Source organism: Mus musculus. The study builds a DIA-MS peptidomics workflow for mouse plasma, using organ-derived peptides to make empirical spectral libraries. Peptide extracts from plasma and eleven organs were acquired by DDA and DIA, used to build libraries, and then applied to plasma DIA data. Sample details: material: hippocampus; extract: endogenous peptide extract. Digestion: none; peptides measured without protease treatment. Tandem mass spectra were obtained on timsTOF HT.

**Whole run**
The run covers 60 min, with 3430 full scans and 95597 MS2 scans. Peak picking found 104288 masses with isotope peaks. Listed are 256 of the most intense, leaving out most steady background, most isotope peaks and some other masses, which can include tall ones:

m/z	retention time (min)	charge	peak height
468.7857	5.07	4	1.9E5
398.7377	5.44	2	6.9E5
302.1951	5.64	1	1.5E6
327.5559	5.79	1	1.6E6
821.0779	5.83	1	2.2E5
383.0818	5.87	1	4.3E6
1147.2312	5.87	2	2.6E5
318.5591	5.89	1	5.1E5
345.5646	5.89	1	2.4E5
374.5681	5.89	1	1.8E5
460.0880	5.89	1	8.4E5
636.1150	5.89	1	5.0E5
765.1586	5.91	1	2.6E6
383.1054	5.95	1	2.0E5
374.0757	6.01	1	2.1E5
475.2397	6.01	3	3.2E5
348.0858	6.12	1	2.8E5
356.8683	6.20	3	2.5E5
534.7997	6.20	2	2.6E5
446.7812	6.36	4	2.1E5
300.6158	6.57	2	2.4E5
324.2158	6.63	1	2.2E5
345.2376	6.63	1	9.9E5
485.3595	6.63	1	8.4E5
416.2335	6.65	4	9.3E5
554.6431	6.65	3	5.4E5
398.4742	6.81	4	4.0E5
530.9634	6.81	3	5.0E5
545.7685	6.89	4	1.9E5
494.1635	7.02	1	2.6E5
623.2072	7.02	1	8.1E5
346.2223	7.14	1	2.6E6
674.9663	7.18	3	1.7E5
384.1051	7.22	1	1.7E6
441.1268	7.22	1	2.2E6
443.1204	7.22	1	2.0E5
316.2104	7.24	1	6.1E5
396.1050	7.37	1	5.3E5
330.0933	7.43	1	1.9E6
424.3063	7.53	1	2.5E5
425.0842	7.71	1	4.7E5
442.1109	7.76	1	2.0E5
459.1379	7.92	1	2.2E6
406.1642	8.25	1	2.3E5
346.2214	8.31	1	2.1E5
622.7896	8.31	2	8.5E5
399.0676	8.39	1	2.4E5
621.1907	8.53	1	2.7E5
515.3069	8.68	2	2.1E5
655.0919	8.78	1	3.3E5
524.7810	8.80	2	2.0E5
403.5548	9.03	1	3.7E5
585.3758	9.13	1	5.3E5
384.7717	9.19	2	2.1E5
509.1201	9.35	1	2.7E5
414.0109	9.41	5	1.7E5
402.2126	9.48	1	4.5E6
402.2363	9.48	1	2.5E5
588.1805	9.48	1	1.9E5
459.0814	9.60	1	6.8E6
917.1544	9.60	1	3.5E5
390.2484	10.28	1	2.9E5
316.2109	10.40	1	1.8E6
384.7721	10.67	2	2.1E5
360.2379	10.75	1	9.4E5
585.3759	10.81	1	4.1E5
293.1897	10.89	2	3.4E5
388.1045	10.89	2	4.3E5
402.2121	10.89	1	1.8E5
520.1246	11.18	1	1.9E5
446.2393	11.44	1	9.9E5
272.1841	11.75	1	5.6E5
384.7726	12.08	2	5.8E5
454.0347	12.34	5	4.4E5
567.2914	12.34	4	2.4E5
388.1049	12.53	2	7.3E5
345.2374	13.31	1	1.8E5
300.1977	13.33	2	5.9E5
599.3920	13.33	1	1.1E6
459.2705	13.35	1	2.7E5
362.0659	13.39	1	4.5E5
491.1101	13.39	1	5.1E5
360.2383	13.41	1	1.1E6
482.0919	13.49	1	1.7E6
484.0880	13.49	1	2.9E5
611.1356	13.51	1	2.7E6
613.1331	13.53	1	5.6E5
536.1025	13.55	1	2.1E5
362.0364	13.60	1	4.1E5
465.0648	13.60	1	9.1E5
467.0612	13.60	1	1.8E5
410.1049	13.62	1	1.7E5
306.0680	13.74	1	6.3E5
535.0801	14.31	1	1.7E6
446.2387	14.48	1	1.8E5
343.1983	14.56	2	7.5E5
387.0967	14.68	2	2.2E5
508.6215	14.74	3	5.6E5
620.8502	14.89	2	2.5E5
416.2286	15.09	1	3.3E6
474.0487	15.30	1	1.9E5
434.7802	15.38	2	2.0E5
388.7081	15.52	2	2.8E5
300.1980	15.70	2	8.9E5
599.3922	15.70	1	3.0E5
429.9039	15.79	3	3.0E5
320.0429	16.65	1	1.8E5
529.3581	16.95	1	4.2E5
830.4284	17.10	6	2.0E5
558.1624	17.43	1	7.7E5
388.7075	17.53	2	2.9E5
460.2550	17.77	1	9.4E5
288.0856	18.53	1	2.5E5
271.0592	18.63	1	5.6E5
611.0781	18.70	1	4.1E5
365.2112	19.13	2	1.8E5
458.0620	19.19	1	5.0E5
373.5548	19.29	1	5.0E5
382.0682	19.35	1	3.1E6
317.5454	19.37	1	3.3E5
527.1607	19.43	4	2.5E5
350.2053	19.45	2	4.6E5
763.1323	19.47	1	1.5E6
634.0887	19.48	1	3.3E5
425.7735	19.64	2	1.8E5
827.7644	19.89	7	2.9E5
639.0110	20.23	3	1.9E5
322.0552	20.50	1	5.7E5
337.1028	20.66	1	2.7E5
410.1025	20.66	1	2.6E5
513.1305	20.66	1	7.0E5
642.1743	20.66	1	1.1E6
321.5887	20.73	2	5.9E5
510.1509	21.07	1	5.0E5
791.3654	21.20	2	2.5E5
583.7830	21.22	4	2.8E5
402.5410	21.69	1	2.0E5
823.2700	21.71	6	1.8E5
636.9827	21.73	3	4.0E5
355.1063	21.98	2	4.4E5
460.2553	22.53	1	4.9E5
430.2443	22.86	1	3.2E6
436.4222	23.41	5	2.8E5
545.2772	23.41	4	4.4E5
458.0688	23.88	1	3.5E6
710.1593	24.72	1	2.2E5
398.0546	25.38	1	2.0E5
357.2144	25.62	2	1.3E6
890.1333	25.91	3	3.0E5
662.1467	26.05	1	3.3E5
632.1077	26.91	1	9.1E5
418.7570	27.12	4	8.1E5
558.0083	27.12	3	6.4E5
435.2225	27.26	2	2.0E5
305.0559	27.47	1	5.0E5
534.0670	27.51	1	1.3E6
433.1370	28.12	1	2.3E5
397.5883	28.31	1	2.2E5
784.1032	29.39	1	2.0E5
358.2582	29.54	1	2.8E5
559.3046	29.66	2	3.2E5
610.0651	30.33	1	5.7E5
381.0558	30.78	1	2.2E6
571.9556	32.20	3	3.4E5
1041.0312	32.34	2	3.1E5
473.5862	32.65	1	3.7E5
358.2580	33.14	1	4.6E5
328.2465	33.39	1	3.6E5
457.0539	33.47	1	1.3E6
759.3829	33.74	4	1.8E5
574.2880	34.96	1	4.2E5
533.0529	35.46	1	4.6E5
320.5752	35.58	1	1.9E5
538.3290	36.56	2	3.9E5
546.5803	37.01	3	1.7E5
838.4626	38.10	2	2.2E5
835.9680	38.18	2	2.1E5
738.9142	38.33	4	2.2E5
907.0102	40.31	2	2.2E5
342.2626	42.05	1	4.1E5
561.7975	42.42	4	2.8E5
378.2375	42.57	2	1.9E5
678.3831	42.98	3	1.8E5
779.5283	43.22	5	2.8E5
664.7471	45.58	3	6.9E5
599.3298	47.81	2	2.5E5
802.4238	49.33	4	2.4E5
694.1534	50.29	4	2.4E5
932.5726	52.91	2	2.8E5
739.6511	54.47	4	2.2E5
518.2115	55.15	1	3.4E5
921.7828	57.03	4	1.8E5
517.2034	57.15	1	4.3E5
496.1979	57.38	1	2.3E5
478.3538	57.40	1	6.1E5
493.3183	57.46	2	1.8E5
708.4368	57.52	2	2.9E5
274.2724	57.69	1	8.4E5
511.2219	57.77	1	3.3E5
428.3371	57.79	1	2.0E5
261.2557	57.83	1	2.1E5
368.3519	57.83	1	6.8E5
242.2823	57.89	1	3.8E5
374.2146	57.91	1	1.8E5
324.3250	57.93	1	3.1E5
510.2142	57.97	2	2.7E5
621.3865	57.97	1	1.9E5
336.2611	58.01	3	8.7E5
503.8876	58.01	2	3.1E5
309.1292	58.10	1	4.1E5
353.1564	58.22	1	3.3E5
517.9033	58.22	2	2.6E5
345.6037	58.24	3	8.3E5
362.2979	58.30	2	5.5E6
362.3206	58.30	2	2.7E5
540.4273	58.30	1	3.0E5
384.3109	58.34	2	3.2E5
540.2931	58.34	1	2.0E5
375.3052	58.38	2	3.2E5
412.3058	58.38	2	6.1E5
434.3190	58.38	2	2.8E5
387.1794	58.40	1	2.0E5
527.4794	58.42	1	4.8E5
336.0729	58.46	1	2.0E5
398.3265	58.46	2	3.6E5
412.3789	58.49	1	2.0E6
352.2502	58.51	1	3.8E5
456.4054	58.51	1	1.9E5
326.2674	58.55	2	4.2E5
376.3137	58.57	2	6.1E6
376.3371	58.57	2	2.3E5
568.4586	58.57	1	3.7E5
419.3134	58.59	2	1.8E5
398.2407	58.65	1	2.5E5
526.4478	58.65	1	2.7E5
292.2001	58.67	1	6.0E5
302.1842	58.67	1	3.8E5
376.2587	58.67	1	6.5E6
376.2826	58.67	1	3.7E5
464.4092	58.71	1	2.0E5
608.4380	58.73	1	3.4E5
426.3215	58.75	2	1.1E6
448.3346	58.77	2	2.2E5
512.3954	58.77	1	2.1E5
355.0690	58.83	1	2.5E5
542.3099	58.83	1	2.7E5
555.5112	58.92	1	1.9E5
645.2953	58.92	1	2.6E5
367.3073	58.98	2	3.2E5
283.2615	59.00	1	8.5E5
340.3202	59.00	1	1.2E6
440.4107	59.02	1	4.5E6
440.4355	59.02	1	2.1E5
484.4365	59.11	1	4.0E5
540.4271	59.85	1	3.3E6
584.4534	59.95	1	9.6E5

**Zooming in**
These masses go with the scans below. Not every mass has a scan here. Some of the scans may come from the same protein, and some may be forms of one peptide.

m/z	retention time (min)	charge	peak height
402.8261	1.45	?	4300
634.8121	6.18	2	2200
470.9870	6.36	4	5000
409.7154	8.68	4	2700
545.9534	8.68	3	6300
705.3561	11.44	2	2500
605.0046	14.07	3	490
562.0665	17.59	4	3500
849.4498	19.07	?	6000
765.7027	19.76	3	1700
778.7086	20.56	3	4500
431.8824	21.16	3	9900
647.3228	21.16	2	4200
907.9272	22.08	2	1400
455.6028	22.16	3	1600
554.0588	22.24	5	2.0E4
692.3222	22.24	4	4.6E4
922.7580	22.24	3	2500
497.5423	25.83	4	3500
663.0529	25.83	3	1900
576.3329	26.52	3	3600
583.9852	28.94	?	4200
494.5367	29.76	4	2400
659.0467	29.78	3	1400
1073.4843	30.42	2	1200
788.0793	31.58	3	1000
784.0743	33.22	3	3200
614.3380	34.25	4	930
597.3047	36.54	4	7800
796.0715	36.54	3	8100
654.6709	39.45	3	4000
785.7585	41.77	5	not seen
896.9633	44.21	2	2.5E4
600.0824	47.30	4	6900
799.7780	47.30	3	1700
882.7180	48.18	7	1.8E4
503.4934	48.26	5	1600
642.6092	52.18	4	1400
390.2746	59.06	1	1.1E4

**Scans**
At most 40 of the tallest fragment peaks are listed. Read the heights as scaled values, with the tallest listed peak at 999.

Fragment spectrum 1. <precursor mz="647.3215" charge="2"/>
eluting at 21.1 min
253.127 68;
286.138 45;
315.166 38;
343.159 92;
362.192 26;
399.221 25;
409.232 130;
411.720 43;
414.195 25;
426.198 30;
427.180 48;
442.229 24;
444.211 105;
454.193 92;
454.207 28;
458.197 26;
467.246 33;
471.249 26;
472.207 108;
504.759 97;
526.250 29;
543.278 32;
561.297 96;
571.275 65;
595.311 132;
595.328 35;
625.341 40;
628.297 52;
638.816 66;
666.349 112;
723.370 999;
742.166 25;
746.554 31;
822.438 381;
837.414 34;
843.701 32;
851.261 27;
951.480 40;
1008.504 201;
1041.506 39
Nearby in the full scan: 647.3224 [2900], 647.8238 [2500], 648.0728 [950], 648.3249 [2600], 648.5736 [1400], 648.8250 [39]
Fragment annotation:
  253.127 y2+
  286.138 b3+
  315.166 a4+
  343.159 b4+
  362.192 y6++
  399.221 internal LGEV
  409.232 y3+
  411.720 y7++
  444.211 a5+
  454.193 b5-H2O+
  467.246 y8-H2O++
  471.249 internal GAWR
  472.207 b5+
  504.759 y9++
  543.278 a6+
  561.297 y10++
  571.275 b6+
  595.311 y4+
  628.297 b7+
  638.816 precursor-NH3++
  666.349 y5+
  723.370 y6+
  822.438 y7+
  951.480 y8+
  1008.504 y9+
  1041.506 b10+
ID: GDLGEVGAWRPH
Reliability: 0.99

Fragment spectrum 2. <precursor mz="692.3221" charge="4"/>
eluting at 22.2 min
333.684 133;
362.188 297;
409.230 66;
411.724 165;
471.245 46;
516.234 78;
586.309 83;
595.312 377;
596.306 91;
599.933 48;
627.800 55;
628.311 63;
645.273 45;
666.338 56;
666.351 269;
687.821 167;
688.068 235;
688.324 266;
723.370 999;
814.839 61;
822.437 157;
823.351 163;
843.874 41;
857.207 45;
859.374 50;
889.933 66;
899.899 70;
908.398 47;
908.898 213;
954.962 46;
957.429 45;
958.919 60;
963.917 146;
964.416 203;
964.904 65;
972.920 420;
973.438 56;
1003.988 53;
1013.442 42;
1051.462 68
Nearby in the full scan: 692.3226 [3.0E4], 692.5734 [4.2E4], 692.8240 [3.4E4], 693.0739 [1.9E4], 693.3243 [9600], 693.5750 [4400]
Compared with scan 1, this peptide measures about 1472.63 Da heavier. Shared peaks include scan 1's y3+, y4+, y5+, y6+, y6++, y7+ and y7++.
Fragment annotation:
  362.188 y6++
  409.230 y3+
  411.724 y7++
  471.245 internal GAWR
  516.234 b4+
  595.312 y4+
  627.800 y22++++
  645.273 b5+
  666.351 y5+
  687.821 precursor-H2O++++
  688.068 precursor-NH3++++
  688.324 precursor-NH3++++ 13C
  723.370 y6+
  814.839 b14-NH3++
  822.437 y7+
  823.351 b14++
  859.374 b7+
  889.933 y16++
  908.398 b16++
  963.917 b17-H2O++
  964.416 b17-NH3++
  972.920 b17++
  1003.988 y18++
  1013.442 b18-H2O++
ID: EEKEEDVEAEERGDLGEVGAWRPH
Reliability: 0.99

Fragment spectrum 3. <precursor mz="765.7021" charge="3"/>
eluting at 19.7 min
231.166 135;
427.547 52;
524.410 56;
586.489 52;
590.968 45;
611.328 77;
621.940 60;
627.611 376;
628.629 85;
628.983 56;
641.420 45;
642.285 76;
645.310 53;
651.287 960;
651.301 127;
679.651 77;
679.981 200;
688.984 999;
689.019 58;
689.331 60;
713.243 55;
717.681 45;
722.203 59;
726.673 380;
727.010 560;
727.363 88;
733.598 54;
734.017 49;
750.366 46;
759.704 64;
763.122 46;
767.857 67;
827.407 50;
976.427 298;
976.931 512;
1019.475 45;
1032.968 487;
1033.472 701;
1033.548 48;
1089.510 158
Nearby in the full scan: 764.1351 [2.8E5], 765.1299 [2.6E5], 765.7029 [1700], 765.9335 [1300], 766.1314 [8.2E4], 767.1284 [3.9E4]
Fragment annotation:
  727.363 y21+++
  759.704 precursor-H2O+++
  976.427 b19++
  976.931 b19++ 13C
  1032.968 b20++
  1033.472 b20++ 13C
  1089.510 b21++
ID: DLGRSDAREGAEHEEGGNAILV
Reliability: 0.60

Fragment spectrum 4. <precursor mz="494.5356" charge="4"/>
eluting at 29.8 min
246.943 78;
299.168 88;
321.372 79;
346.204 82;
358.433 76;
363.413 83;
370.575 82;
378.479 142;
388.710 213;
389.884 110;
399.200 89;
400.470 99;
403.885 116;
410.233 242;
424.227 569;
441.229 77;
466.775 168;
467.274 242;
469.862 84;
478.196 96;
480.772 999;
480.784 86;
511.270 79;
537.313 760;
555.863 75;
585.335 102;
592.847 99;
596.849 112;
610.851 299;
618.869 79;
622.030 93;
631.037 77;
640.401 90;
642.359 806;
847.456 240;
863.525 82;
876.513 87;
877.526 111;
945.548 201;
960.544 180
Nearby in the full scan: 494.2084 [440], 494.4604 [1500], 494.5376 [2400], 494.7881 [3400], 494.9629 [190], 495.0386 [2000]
Fragment annotation:
  388.710 b7++
  399.200 internal GQVN
  424.227 b8++
  480.772 b9++
  537.313 b10++
  585.335 y5+
  610.851 b11++
  642.359 y6+
  847.456 b8+
  960.544 b9+
ID: IRHNPTGAILFLGQVNKP
Reliability: 0.90

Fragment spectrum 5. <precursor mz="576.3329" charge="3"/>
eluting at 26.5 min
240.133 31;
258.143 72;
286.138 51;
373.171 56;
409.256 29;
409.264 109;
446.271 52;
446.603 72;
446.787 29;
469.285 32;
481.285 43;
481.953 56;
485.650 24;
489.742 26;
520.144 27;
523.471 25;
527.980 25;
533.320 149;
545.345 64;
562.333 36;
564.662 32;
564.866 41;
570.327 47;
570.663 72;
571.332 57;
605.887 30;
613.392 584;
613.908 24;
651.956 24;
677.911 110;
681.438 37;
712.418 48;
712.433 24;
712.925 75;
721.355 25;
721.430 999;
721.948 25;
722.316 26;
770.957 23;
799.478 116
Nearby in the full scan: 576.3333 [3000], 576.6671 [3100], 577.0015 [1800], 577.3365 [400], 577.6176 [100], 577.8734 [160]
Fragment annotation:
  258.143 a3+
  286.138 b3+
  373.171 b4+
  446.271 y4+
  481.285 y13+++
  533.320 y15+++
  545.345 y5+
  564.866 y10++
  570.327 precursor-H2O+++
  570.663 precursor-NH3+++
  613.392 y11++
  677.911 y12++
  681.438 internal PLSRVK
  712.418 y13-H2O++
  712.925 y13-NH3++
  721.430 y13++
  770.957 y14++
  799.478 y15++
ID: (ac)-SGVSEPLSRVKVGTLR
Reliability: 0.99

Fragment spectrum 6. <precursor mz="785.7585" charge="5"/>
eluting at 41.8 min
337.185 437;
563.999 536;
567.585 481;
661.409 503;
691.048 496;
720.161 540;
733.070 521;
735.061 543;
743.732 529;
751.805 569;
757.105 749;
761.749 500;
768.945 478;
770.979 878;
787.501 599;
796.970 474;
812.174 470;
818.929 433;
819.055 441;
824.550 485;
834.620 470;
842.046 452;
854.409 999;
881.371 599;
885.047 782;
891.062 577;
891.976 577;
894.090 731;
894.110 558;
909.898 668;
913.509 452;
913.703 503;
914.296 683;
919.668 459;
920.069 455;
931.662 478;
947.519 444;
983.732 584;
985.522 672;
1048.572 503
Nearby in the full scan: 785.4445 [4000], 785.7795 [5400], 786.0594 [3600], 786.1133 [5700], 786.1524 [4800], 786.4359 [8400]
Fragment annotation: -
ID: no confident match

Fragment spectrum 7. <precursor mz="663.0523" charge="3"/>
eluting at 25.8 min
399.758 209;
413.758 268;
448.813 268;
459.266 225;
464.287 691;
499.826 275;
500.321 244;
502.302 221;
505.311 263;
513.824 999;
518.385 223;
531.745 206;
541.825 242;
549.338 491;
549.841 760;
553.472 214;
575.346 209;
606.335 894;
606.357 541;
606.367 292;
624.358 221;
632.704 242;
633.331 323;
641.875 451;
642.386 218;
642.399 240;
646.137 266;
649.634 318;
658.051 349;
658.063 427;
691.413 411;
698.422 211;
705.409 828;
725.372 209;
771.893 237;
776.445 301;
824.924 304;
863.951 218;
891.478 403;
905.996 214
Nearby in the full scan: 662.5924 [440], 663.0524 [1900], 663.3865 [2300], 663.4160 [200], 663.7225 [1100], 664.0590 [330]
Fragment annotation:
  413.758 b7++
  459.266 y4+
  464.287 b8++
  505.311 b9-NH3++
  513.824 b9++
  549.338 b10++
  606.335 y5+
  606.357 b11++
  641.875 b12++
  691.413 b13++
  705.409 y6+
  776.445 y7+
ID: KKNKDIVTVANAVFLRNG
Reliability: 0.90

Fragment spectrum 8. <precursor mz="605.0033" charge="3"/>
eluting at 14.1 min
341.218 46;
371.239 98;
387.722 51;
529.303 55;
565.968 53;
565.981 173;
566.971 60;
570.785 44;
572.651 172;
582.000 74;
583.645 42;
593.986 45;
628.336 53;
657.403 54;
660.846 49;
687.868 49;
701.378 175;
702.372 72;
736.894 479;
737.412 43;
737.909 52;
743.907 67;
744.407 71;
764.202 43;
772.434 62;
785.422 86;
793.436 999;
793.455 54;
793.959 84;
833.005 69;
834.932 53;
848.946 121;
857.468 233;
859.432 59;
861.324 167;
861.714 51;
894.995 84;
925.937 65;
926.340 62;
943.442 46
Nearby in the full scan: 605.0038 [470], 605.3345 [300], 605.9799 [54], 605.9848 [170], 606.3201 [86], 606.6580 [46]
Fragment annotation:
  341.218 b3+
  371.239 y3+
  657.403 y6+
  701.378 y13++
  736.894 y14++
  772.434 y7+
  793.436 y15++
  848.946 y16-NH3++
  857.468 y16++
ID: VQLAGTRESVDSAKPRV
Reliability: 0.90

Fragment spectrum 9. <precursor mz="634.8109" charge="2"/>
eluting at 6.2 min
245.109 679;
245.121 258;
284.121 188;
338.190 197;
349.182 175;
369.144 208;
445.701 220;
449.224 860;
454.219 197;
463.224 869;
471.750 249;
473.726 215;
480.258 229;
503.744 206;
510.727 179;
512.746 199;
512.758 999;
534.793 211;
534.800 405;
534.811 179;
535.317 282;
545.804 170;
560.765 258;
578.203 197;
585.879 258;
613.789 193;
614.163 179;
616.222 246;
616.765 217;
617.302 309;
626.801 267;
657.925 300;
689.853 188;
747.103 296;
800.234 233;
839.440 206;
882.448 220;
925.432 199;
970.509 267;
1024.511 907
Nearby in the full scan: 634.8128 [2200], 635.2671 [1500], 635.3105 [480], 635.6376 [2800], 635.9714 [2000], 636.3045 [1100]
Fragment annotation:
  454.219 b9-H2O++
  463.224 b9++
  512.758 b10++
  925.432 b9+
  1024.511 b10+
ID: PSTSEKASHVPE
Reliability: 0.55

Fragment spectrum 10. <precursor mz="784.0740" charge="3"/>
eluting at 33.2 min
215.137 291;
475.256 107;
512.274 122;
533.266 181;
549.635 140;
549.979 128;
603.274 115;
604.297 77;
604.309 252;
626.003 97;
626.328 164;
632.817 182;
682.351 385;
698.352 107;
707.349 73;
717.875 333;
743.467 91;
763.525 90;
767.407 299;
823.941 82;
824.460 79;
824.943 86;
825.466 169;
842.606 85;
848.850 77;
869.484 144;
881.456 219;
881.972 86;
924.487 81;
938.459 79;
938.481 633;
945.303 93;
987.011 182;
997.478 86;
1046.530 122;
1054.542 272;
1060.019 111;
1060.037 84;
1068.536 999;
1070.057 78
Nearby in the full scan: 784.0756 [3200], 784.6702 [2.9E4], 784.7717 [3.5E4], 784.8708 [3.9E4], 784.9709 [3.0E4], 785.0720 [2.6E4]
Fragment annotation:
  215.137 y2+
  475.256 y4+
  512.274 b5-NH3+
  533.266 b11++
  604.309 b13++
  632.817 b14++
  682.351 b15++
  717.875 b16++
  767.407 b17++
  823.941 b18++
  881.456 b19++
  938.481 b20++
  987.011 b21++
  1060.019 b22-NH3++
  1068.536 b22++
ID: TKAVEHADGGVAAGVAVLDNPYPV
Reliability: 0.90

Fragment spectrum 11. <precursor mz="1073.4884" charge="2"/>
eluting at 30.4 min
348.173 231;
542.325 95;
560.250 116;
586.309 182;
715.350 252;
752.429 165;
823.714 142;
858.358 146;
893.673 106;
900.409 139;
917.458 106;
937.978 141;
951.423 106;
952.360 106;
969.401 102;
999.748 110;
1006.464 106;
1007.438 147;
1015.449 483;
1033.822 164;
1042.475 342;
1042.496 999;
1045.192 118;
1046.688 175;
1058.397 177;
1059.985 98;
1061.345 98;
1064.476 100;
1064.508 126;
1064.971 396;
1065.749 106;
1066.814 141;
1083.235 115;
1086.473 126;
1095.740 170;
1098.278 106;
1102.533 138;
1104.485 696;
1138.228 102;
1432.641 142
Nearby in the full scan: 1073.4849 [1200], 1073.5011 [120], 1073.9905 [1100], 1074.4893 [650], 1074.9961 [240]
Fragment annotation:
  348.173 y3+
  586.309 b5+
  715.350 b6+
  1007.438 y9+
  1042.496 b9+
  1064.476 precursor-H2O++
  1064.971 precursor-NH3++
  1086.473 y10-H2O+
  1104.485 y10+
ID: RTAAWEPTEPPDGDFQTEV
Reliability: 0.90

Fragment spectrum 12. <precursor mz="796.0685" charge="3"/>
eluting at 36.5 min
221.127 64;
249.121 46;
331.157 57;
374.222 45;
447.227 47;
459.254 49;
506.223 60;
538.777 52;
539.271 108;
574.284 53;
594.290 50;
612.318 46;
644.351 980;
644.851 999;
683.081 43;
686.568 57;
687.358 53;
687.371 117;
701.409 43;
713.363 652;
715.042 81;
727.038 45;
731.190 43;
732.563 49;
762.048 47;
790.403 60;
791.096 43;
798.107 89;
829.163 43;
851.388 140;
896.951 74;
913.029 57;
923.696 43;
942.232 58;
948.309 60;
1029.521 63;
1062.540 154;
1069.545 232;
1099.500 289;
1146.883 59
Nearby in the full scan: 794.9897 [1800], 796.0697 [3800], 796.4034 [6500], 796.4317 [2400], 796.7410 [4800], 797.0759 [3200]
Fragment annotation:
  221.127 a2+
  249.121 b2+
  331.157 y3+
  447.227 b4+
  459.254 y4+
  506.223 internal KFDD
  574.284 y5+
  594.290 b5+
  644.351 y11++
  644.851 y11++ 13C
  687.371 y6+
  713.363 y18+++
  790.403 precursor-NH3+++
  896.951 y15++
  1062.540 y9+
  1069.545 y18++
  1099.500 b9+
ID: TFPTFKFDDPKFEVIDKPQS
Reliability: 0.90

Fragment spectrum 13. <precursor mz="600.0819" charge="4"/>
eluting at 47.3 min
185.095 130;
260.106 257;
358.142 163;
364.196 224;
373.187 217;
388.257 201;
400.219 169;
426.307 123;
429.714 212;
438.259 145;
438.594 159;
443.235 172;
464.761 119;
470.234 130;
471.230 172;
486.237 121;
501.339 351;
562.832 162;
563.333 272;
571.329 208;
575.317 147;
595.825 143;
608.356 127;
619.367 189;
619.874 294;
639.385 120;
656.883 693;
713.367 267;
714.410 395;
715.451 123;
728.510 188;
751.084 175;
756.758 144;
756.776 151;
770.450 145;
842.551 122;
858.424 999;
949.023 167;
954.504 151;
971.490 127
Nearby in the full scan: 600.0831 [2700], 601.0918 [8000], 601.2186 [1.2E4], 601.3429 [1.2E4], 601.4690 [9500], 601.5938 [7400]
Fragment annotation:
  260.106 b2+
  358.142 internal PME
  373.187 b3+
  388.257 y4+
  426.307 internal LAKL
  429.714 b7++
  438.259 y12+++
  438.594 y12+++ 13C
  471.230 internal PMEI
  486.237 internal KPME
  501.339 y5+
  595.825 precursor-NH3++++
  608.356 y11++
  656.883 y12++
  713.367 internal PEMLNK
  728.510 y7+
  770.450 y14++
  842.551 y8+
  858.424 b7+
  949.023 y17++
  971.490 b8+
ID: MQLKPMEINPEMLNKVLAKLG
Reliability: 0.99

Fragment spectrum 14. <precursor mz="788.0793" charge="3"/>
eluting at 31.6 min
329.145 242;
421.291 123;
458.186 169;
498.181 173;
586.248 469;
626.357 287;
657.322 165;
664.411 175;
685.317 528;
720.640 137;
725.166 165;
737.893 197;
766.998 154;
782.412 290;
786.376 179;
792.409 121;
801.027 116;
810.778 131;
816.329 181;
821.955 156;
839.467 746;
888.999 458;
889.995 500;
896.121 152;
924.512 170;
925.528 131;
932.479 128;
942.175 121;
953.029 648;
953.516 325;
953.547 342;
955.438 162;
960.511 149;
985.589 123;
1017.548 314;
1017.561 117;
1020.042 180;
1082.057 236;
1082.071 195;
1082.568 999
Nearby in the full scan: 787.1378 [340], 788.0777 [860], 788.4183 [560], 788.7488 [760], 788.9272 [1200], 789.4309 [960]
Fragment annotation:
  329.145 b3+
  458.186 b4+
  498.181 b5-NH3+
  586.248 b6+
  626.357 y11++
  657.322 a7+
  685.317 b7+
  782.412 precursor-NH3+++
  839.467 y15++
  888.999 y16++
  924.512 y17++
  953.029 y18++
  1017.548 y19++
  1082.071 y20++
ID: AQEEGAVTPDLPGLEKVQVRPE
Reliability: 0.90

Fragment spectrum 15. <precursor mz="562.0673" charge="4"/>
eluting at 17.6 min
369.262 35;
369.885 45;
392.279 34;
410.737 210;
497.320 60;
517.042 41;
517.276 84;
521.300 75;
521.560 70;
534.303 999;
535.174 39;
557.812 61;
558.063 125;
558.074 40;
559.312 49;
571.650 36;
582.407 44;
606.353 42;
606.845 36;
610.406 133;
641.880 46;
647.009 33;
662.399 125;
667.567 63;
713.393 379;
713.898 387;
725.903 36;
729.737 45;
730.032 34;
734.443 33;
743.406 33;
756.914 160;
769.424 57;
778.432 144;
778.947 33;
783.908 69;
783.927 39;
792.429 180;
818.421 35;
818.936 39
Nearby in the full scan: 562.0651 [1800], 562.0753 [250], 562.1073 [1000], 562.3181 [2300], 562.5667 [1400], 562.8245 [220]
Fragment annotation:
  369.262 b3+
  410.737 y7++
  497.320 b4+
  517.276 y4-NH3+
  534.303 y4+
  557.812 precursor-NH3++++
  558.063 precursor-NH3++++ 13C
  582.407 a5+
  606.353 b11++
  610.406 b5+
  662.399 y5+
  713.393 b13++
  713.898 b13++ 13C
  756.914 b14++
  783.908 b15-NH3++
  792.429 b15++
  818.421 y15++
ID: RLVQLAGTRESVDSAKPRVY
Reliability: 0.90

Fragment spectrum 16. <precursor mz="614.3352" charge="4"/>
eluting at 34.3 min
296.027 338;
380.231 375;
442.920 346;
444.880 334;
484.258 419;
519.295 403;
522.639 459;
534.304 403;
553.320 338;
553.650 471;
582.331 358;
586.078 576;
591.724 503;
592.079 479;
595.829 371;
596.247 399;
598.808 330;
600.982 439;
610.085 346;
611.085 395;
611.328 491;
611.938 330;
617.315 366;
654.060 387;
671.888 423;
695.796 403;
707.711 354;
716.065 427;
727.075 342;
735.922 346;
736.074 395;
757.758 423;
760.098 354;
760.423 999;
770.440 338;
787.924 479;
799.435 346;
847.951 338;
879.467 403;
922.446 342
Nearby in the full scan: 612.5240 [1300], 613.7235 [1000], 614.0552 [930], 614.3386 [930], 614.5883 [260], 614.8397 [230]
Fragment annotation:
  484.258 b9++
  519.295 y9++
  534.304 y14+++
  553.320 y15+++
  553.650 y15+++ 13C
  586.078 y21++++
  610.085 precursor-NH3++++
  617.315 b11++
  760.098 b20+++
ID: (ac)-AAQKINEGLEHLAKAEKYLKTG
Reliability: 0.60

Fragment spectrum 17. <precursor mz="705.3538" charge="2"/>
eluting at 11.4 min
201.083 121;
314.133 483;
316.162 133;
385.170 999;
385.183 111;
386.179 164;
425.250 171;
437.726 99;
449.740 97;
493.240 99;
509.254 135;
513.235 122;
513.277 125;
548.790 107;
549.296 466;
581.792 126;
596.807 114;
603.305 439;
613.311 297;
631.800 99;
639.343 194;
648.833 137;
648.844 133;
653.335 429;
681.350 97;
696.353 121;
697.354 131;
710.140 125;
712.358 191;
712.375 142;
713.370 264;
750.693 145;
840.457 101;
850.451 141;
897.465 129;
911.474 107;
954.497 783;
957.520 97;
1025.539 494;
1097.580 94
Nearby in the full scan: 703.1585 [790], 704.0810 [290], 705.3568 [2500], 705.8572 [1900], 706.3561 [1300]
Fragment annotation:
  314.133 b3+
  385.170 b4+
  509.254 b10++
  513.235 b6+
  513.277 y10++
  548.790 y11++
  549.296 y5+
  603.305 b12++
  613.311 y12++
  648.833 y13++
  696.353 precursor-H2O++
  712.358 y6+
  840.457 y7+
  897.465 y8+
  954.497 y9+
  1025.539 y10+
ID: (ac)-AAEAAGGKYRSTVS
Reliability: 0.99

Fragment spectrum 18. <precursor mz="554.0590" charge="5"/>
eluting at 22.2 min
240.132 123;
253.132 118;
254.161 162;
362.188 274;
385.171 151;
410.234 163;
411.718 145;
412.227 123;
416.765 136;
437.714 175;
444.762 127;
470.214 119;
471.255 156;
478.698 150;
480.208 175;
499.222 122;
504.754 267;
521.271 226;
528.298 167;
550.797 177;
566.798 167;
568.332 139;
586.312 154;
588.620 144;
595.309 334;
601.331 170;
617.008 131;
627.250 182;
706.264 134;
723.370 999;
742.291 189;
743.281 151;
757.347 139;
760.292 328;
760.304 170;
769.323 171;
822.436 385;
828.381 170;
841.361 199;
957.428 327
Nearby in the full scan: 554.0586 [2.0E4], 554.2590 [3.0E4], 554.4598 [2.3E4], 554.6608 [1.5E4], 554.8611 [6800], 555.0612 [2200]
Same neutral mass as scan 2, in a different charge state and at about the same time. Shared peaks include that scan's y4+, y6+, y6++, y7+ and y7++.
Fragment annotation:
  253.132 y2+
  254.161 internal RP
  362.188 y6++
  411.718 y7++
  504.754 y9++
  595.309 y4+
  723.370 y6+
  742.291 b6-H2O+
  743.281 b6-NH3+
  760.304 b6+
  822.436 y7+
  841.361 b7-H2O+
ID: EEKEEDVEAEERGDLGEVGAWRPH
Reliability: 0.90

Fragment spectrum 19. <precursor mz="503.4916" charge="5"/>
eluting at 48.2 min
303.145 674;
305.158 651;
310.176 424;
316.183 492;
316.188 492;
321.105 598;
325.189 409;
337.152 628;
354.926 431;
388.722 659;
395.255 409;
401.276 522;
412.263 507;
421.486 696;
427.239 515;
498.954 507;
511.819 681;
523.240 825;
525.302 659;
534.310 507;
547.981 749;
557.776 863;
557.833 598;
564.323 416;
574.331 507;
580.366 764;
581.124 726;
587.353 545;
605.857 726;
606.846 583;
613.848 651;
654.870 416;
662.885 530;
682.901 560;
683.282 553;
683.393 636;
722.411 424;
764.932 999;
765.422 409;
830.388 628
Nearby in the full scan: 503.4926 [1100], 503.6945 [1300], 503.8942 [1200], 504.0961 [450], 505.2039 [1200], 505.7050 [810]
Fragment annotation:
  303.145 y2+
  316.188 b3+
  547.981 y14+++
  662.885 y11++
  764.932 y13++
ID: LTTILSATALGFLAHKRGLFVHF
Reliability: 0.60

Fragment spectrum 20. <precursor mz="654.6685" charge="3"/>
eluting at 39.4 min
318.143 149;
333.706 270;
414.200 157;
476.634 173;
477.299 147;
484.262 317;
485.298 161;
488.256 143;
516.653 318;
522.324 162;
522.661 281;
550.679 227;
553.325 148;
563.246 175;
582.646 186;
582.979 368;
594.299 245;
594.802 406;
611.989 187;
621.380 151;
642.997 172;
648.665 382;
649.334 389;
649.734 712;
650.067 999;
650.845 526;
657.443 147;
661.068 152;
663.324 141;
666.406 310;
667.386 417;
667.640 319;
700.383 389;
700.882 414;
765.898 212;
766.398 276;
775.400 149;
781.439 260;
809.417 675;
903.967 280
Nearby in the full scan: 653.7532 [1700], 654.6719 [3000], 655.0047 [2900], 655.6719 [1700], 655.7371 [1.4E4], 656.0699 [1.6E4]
Fragment annotation:
  333.706 y6++
  414.200 b4-H2O+
  484.262 y8++
  553.325 y5+
  563.246 b5+
  582.646 y15+++
  582.979 y15+++ 13C
  594.299 y10++
  648.665 precursor-H2O+++
  650.845 y11++
  666.406 y6+
  700.383 y12++
  700.882 y12++ 13C
  765.898 y13++
  766.398 y13++ 13C
  775.400 b7+
  781.439 y7+
  809.417 y14++
  903.967 b16++
ID: (ac)-SSKSMVLGYWDIRGLAH
Reliability: 0.99

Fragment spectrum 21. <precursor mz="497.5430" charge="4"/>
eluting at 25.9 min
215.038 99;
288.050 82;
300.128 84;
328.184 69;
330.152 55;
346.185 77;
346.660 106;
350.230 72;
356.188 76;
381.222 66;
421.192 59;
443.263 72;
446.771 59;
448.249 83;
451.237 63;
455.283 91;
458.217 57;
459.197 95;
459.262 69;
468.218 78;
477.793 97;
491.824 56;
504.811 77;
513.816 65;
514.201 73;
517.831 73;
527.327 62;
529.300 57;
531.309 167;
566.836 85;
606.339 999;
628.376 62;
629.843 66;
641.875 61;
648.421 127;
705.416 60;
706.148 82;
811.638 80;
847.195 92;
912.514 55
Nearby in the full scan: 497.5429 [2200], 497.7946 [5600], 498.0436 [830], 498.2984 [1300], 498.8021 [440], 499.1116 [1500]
The same neutral mass as scan 7, in a different charge state and at about the same time. Shared peaks include scan 7's b9++, b12++, y4+, y5+ and y6+.
Fragment annotation:
  346.185 y3+
  455.283 b8-H2O++
  459.262 y4+
  504.811 b9-H2O++
  513.816 b9++
  606.339 y5+
  641.875 b12++
  705.416 y6+
ID: KKNKDIVTVANAVFLRNG
Reliability: 0.90

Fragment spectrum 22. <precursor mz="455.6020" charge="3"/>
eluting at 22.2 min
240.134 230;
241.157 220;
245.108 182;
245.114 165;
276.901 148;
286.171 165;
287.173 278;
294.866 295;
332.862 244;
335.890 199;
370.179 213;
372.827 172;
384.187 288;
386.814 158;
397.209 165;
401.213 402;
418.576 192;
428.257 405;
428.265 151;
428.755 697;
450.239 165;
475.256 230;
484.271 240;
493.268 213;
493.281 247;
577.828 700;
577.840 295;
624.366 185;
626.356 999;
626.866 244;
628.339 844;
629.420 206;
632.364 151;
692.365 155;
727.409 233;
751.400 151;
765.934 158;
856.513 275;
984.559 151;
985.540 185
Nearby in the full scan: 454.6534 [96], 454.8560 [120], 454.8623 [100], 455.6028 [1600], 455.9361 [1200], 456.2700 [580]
Fragment annotation:
  245.114 y2+
  384.187 y3-NH3+
  397.209 internal PGLE
  401.213 y3+
  428.257 y7++
  484.271 y8-NH3++
  577.828 y10++
  626.356 y11++
  628.339 y5+
  727.409 y6+
  984.559 y8+
ID: LPGLEKVQVRPE
Reliability: 0.99

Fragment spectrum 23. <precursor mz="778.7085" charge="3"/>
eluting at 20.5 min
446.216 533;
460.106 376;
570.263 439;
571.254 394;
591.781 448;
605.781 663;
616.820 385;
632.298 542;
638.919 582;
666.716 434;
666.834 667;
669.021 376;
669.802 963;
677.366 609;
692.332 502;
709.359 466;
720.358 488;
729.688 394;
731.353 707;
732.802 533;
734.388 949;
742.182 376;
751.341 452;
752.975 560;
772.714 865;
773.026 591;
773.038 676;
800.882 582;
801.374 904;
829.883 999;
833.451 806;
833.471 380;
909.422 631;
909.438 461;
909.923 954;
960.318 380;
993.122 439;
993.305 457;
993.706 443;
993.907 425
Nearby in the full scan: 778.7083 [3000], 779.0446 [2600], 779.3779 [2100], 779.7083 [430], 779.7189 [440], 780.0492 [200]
Fragment annotation:
  570.263 b12++
  605.781 b13++
  632.298 b6+
  666.834 y11++
  669.802 b14++
  677.366 y5+
  734.388 y6+
  751.341 b15++
  772.714 precursor-H2O+++
  773.038 precursor-NH3+++
  800.882 b16++
  833.451 y7+
  909.438 y17++
ID: (ac)-TSTGKDGGGAQHAQYVGPYRLE
Reliability: 0.90

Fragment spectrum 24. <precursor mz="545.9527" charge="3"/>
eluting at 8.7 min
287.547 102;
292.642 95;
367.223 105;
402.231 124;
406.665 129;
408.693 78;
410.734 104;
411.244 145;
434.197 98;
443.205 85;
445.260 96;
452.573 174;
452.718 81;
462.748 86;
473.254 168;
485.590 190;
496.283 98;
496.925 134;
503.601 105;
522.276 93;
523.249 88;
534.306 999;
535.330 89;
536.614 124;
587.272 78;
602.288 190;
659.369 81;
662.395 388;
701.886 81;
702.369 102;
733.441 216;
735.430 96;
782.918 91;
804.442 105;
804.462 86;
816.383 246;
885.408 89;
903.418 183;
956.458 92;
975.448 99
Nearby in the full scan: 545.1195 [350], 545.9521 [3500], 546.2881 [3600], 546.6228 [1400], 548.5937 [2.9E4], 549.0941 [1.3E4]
Relative to scan 15, the neutral mass is about 609.40 Da lighter. Shared peaks include scan 15's y4+, y5+ and y7++. Moved by the same mass, divided by the ion's charge: that scan's b13++ to 408.693 (b8++ here).
Fragment annotation:
  292.642 b6-H2O++
  367.223 y6++
  402.231 y7-NH3++
  408.693 b8++
  410.734 y7++
  443.205 b9-H2O++
  522.276 y14+++
  534.306 y4+
  602.288 b6+
  662.395 y5+
  733.441 y6+
  782.918 y14++
  816.383 b8+
  885.408 b9-H2O+
  903.418 b9+
  956.458 b10-H2O+
ID: AGTRESVDSAKPRVY
Reliability: 0.90

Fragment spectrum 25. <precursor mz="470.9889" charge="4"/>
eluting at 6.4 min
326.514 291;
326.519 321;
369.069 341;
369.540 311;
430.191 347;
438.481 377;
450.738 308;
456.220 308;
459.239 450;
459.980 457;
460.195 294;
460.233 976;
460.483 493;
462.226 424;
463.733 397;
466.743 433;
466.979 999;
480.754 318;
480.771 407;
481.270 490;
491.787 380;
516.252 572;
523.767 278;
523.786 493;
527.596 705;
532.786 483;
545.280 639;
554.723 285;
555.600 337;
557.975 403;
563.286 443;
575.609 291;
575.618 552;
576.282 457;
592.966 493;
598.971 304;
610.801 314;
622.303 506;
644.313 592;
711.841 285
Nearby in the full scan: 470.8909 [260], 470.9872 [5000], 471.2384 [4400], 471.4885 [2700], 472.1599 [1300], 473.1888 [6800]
Fragment annotation:
  326.519 y8+++
  459.239 b5+
  480.754 y8-NH3++
  516.252 b6+
  527.596 y14+++
  545.280 y9-NH3++
  610.801 y10-NH3++
  644.313 b7+
  711.841 b14++
ID: SGRGTGQMEGRFTGQRR
Reliability: 0.90

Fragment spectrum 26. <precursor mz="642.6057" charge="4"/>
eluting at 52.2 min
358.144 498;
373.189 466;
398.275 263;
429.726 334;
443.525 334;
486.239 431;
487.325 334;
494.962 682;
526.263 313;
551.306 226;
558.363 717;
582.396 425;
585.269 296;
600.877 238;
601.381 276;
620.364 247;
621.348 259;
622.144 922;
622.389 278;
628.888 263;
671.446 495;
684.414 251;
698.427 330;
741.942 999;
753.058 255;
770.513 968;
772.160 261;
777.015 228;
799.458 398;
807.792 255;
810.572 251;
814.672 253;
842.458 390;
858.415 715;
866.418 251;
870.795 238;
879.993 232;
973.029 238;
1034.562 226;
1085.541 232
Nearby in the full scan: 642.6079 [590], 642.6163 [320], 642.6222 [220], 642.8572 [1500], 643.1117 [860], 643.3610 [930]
Relative to scan 13, the neutral mass is about 170.10 Da heavier. Recurring here: that scan's b3+ and b7+. Moved by the same mass, divided by the ion's charge: that scan's y4+ to 558.363 (y6+ here), y5+ to 671.446 (y7+ here), y12++ to 741.942 (y14++ here), y12+++ to 494.962 (y14+++ here).
Fragment annotation:
  358.144 internal PME
  373.189 b3+
  398.275 internal KLGV
  486.239 internal KPME
  487.325 y5+
  494.962 y14+++
  558.363 y6+
  585.269 internal PMEIN
  628.888 y12++
  671.446 y7+
  684.414 y13-H2O++
  741.942 y14++
  770.513 y8+
  858.415 b7+
  1085.541 b9+
ID: MQLKPMEINPEMLNKVLAKLGVA
Reliability: 0.90

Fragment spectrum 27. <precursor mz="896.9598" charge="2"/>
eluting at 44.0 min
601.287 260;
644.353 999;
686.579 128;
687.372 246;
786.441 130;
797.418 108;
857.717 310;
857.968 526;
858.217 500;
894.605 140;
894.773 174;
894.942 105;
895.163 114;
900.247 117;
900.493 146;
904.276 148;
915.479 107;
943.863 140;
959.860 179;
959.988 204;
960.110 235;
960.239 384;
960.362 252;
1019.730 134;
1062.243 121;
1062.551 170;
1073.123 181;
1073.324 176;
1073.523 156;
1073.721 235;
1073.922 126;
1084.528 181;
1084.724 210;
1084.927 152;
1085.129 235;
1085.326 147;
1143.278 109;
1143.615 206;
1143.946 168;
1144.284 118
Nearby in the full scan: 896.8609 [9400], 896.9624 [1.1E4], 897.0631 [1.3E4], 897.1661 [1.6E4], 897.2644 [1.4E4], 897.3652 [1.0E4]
Against scan 12, the neutral mass is about 593.28 Da lighter. The peaks in common include that scan's y6+, y9+ and y11++.
Fragment annotation:
  644.353 y11++
  687.372 y6+
  786.441 y7+
  915.479 y8+
  1062.551 y9+
ID: KFDDPKFEVIDKPQS
Reliability: 0.90

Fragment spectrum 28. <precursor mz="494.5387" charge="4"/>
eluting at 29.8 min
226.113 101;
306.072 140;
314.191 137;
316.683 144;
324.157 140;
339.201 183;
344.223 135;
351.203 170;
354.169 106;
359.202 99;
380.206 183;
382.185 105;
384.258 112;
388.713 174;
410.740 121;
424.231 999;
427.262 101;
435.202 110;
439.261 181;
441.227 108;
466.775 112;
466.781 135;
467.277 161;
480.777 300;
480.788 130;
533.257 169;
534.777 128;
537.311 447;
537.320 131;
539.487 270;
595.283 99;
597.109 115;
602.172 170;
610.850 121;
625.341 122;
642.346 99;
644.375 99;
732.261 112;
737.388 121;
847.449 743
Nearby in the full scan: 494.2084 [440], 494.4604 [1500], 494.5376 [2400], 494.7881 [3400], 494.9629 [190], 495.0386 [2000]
The same precursor as scan 4 and at about the same time. Shared peaks include that scan's b7++, b8+, b8++, b9++, b10++, b11++ and y6+.
Fragment annotation:
  388.713 b7++
  424.231 b8++
  480.777 b9++
  537.311 b10++
  610.850 b11++
  625.341 y6-NH3+
  642.346 y6+
  847.449 b8+
ID: IRHNPTGAILFLGQVNKP
Reliability: 0.90

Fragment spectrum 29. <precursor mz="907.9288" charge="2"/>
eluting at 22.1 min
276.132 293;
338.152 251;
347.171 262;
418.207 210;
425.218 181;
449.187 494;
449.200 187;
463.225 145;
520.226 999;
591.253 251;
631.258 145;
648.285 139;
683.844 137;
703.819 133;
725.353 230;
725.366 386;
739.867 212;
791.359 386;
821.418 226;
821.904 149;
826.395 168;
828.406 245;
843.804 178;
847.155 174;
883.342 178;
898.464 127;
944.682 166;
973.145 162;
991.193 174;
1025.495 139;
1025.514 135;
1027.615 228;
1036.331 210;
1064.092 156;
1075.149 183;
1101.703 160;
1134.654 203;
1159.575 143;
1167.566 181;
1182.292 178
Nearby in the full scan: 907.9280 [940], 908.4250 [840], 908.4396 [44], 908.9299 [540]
Fragment annotation:
  347.171 internal FQA
  418.207 internal FQAA
  449.187 b3+
  520.226 b4+
  591.253 b5+
  631.258 b6-NH3+
  648.285 b6+
  683.844 y15++
  725.353 y7+
  821.418 y17++
  826.395 y8+
  1025.495 y10+
  1167.566 y12+
ID: (ac)-MFQAAGAAQATPSHEAKG
Reliability: 0.90

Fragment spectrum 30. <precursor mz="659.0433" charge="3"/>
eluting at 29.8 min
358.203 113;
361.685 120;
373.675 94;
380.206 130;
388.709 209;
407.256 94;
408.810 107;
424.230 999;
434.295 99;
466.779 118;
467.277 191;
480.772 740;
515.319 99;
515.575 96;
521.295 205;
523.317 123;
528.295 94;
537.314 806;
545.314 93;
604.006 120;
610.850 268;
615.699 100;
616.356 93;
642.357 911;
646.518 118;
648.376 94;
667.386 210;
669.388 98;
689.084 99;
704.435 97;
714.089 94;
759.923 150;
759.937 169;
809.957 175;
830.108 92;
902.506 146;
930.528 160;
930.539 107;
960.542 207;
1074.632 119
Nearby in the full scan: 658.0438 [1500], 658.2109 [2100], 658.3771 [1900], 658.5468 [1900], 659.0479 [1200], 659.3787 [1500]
Same neutral mass as scan 4, at another charge and at about the same time. Shared peaks include that scan's b7++, b8++, b9+, b9++, b10++, b11++ and y6+.
Fragment annotation:
  358.203 y3+
  380.206 b7-NH3++
  388.709 b7++
  407.256 b3+
  424.230 b8++
  480.772 b9++
  521.295 b4+
  537.314 b10++
  610.850 b11++
  642.357 y6+
  667.386 b12++
  759.937 b14++
  902.506 y8+
  930.539 b17++
  960.542 b9+
ID: IRHNPTGAILFLGQVNKP
Reliability: 0.99

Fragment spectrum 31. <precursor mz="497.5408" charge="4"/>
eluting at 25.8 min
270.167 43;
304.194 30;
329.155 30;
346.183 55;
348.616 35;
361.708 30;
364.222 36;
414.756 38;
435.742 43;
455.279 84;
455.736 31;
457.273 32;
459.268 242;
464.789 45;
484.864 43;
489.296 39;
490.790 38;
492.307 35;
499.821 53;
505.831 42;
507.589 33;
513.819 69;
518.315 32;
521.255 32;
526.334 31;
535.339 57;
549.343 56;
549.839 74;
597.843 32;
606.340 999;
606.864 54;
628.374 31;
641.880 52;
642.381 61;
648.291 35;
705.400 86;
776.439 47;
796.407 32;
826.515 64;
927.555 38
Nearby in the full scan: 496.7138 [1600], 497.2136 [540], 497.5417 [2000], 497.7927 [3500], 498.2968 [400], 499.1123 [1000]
The same neutral mass as scan 7, in a different charge state and at about the same time. The peaks in common include that scan's b9++, b10++, b12++, y4+, y5+, y6+ and y7+.
Fragment annotation:
  329.155 y3-NH3+
  346.183 y3+
  364.222 b6++
  455.279 b8-H2O++
  459.268 y4+
  513.819 b9++
  549.343 b10++
  597.843 b11-NH3++
  606.340 y5+
  641.880 b12++
  642.381 b12++ 13C
  705.400 y6+
  776.439 y7+
  826.515 b7+
  927.555 b8+
ID: KKNKDIVTVANAVFLRNG
Reliability: 0.99

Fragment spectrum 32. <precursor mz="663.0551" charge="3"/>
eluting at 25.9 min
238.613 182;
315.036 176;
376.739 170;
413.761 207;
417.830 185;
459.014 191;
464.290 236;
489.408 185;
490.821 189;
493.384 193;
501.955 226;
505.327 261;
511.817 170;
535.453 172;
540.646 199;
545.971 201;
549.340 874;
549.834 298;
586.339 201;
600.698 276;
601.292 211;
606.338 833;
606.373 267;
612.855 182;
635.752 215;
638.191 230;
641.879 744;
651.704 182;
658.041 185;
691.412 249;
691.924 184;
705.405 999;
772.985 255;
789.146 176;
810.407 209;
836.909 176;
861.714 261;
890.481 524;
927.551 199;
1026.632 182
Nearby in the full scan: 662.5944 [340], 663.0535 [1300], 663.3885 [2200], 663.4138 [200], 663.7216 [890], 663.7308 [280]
Same neutral mass as scan 21, in a different charge state and at about the same time. Recurring here: that scan's b12++, y5+ and y6+.
Fragment annotation:
  413.761 b7++
  464.290 b8++
  549.340 b10++
  606.338 y5+
  641.879 b12++
  691.412 b13++
  705.405 y6+
  890.481 y8+
  1026.632 b9+
ID: KKNKDIVTVANAVFLRNG
Reliability: 0.90

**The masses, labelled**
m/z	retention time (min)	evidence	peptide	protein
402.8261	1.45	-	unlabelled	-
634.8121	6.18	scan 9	PSTSEKASHVPE (uncertain)	-
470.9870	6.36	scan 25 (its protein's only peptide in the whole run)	SGRGTGQMEGRFTGQRR	G3bp2 (rests on one peptide)
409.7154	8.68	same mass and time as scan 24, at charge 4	AGTRESVDSAKPRVY	Avp
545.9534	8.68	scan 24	AGTRESVDSAKPRVY	Avp
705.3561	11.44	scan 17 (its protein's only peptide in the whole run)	(ac)-AAEAAGGKYRSTVS	Exoc4 (rests on one peptide)
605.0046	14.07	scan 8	VQLAGTRESVDSAKPRV	Avp
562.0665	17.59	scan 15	RLVQLAGTRESVDSAKPRVY	Avp
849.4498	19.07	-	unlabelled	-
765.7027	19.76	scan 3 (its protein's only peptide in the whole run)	DLGRSDAREGAEHEEGGNAILV (uncertain)	Pam, if the peptide is right (rests on one peptide)
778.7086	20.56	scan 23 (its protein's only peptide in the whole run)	(ac)-TSTGKDGGGAQHAQYVGPYRLE	Brsk2 (rests on one peptide)
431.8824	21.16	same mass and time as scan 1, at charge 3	GDLGEVGAWRPH	Trh
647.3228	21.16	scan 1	GDLGEVGAWRPH	Trh
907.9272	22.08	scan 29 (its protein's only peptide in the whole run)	(ac)-MFQAAGAAQATPSHEAKG	Limd2 (rests on one peptide)
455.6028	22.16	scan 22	LPGLEKVQVRPE	Trh
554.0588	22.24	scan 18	EEKEEDVEAEERGDLGEVGAWRPH	Trh
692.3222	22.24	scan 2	EEKEEDVEAEERGDLGEVGAWRPH	Trh
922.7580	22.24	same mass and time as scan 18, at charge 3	EEKEEDVEAEERGDLGEVGAWRPH	Trh
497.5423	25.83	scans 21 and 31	KKNKDIVTVANAVFLRNG	Serpine2
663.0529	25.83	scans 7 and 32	KKNKDIVTVANAVFLRNG	Serpine2
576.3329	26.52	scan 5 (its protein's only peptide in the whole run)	(ac)-SGVSEPLSRVKVGTLR	Ptk2b (rests on one peptide)
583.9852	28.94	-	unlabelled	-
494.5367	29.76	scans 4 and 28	IRHNPTGAILFLGQVNKP	Serpine2
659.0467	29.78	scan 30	IRHNPTGAILFLGQVNKP	Serpine2
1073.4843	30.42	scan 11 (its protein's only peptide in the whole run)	RTAAWEPTEPPDGDFQTEV	Adgrb2 (rests on one peptide)
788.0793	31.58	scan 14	AQEEGAVTPDLPGLEKVQVRPE	Trh
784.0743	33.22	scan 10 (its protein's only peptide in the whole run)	TKAVEHADGGVAAGVAVLDNPYPV	Gss (rests on one peptide)
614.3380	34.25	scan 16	(ac)-AAQKINEGLEHLAKAEKYLKTG (uncertain)	Napg, if the peptide is right
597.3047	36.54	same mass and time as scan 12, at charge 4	TFPTFKFDDPKFEVIDKPQS	Atp5pf
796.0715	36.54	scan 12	TFPTFKFDDPKFEVIDKPQS	Atp5pf
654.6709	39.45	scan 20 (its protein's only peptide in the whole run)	(ac)-SSKSMVLGYWDIRGLAH	Gstm5 (rests on one peptide)
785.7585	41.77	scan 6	unlabelled	-
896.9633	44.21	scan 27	KFDDPKFEVIDKPQS	Atp5pf
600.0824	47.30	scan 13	MQLKPMEINPEMLNKVLAKLG	Uchl1
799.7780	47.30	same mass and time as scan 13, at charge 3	MQLKPMEINPEMLNKVLAKLG	Uchl1
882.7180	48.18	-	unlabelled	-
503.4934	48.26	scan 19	LTTILSATALGFLAHKRGLFVHF (uncertain)	Maob, if the peptide is right
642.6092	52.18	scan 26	MQLKPMEINPEMLNKVLAKLGVA	Uchl1
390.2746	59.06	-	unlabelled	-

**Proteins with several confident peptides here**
- Scans 1, 2, 14, 18 and 22: 4 peptides of Pro-thyrotropin-releasing hormone (Trh, Q62361). These scans cover residues 29-50 and 83-106 of its 256 residues.
- Scans 4, 7, 21, 28, 30, 31 and 32: 2 peptides of Glia-derived nexin (Serpine2, Q07235). These scans cover residues 102-119 and 380-397 of its 397 residues.
- Scans 8, 15 and 24: 3 peptides of Vasopressin-neurophysin 2-copeptin (Avp, P35455). These scans cover residues 149-168 of its 168 residues.
- Scans 12 and 27: 2 peptides of ATP synthase peripheral stalk subunit F6, mitochondrial (Atp5pf, P97450). These scans cover residues 89-108 of its 108 residues.
- Scans 13 and 26: 2 peptides of Ubiquitin carboxyl-terminal hydrolase isozyme L1 (Uchl1, Q9R0P9). These scans cover residues 1-23 of its 223 residues.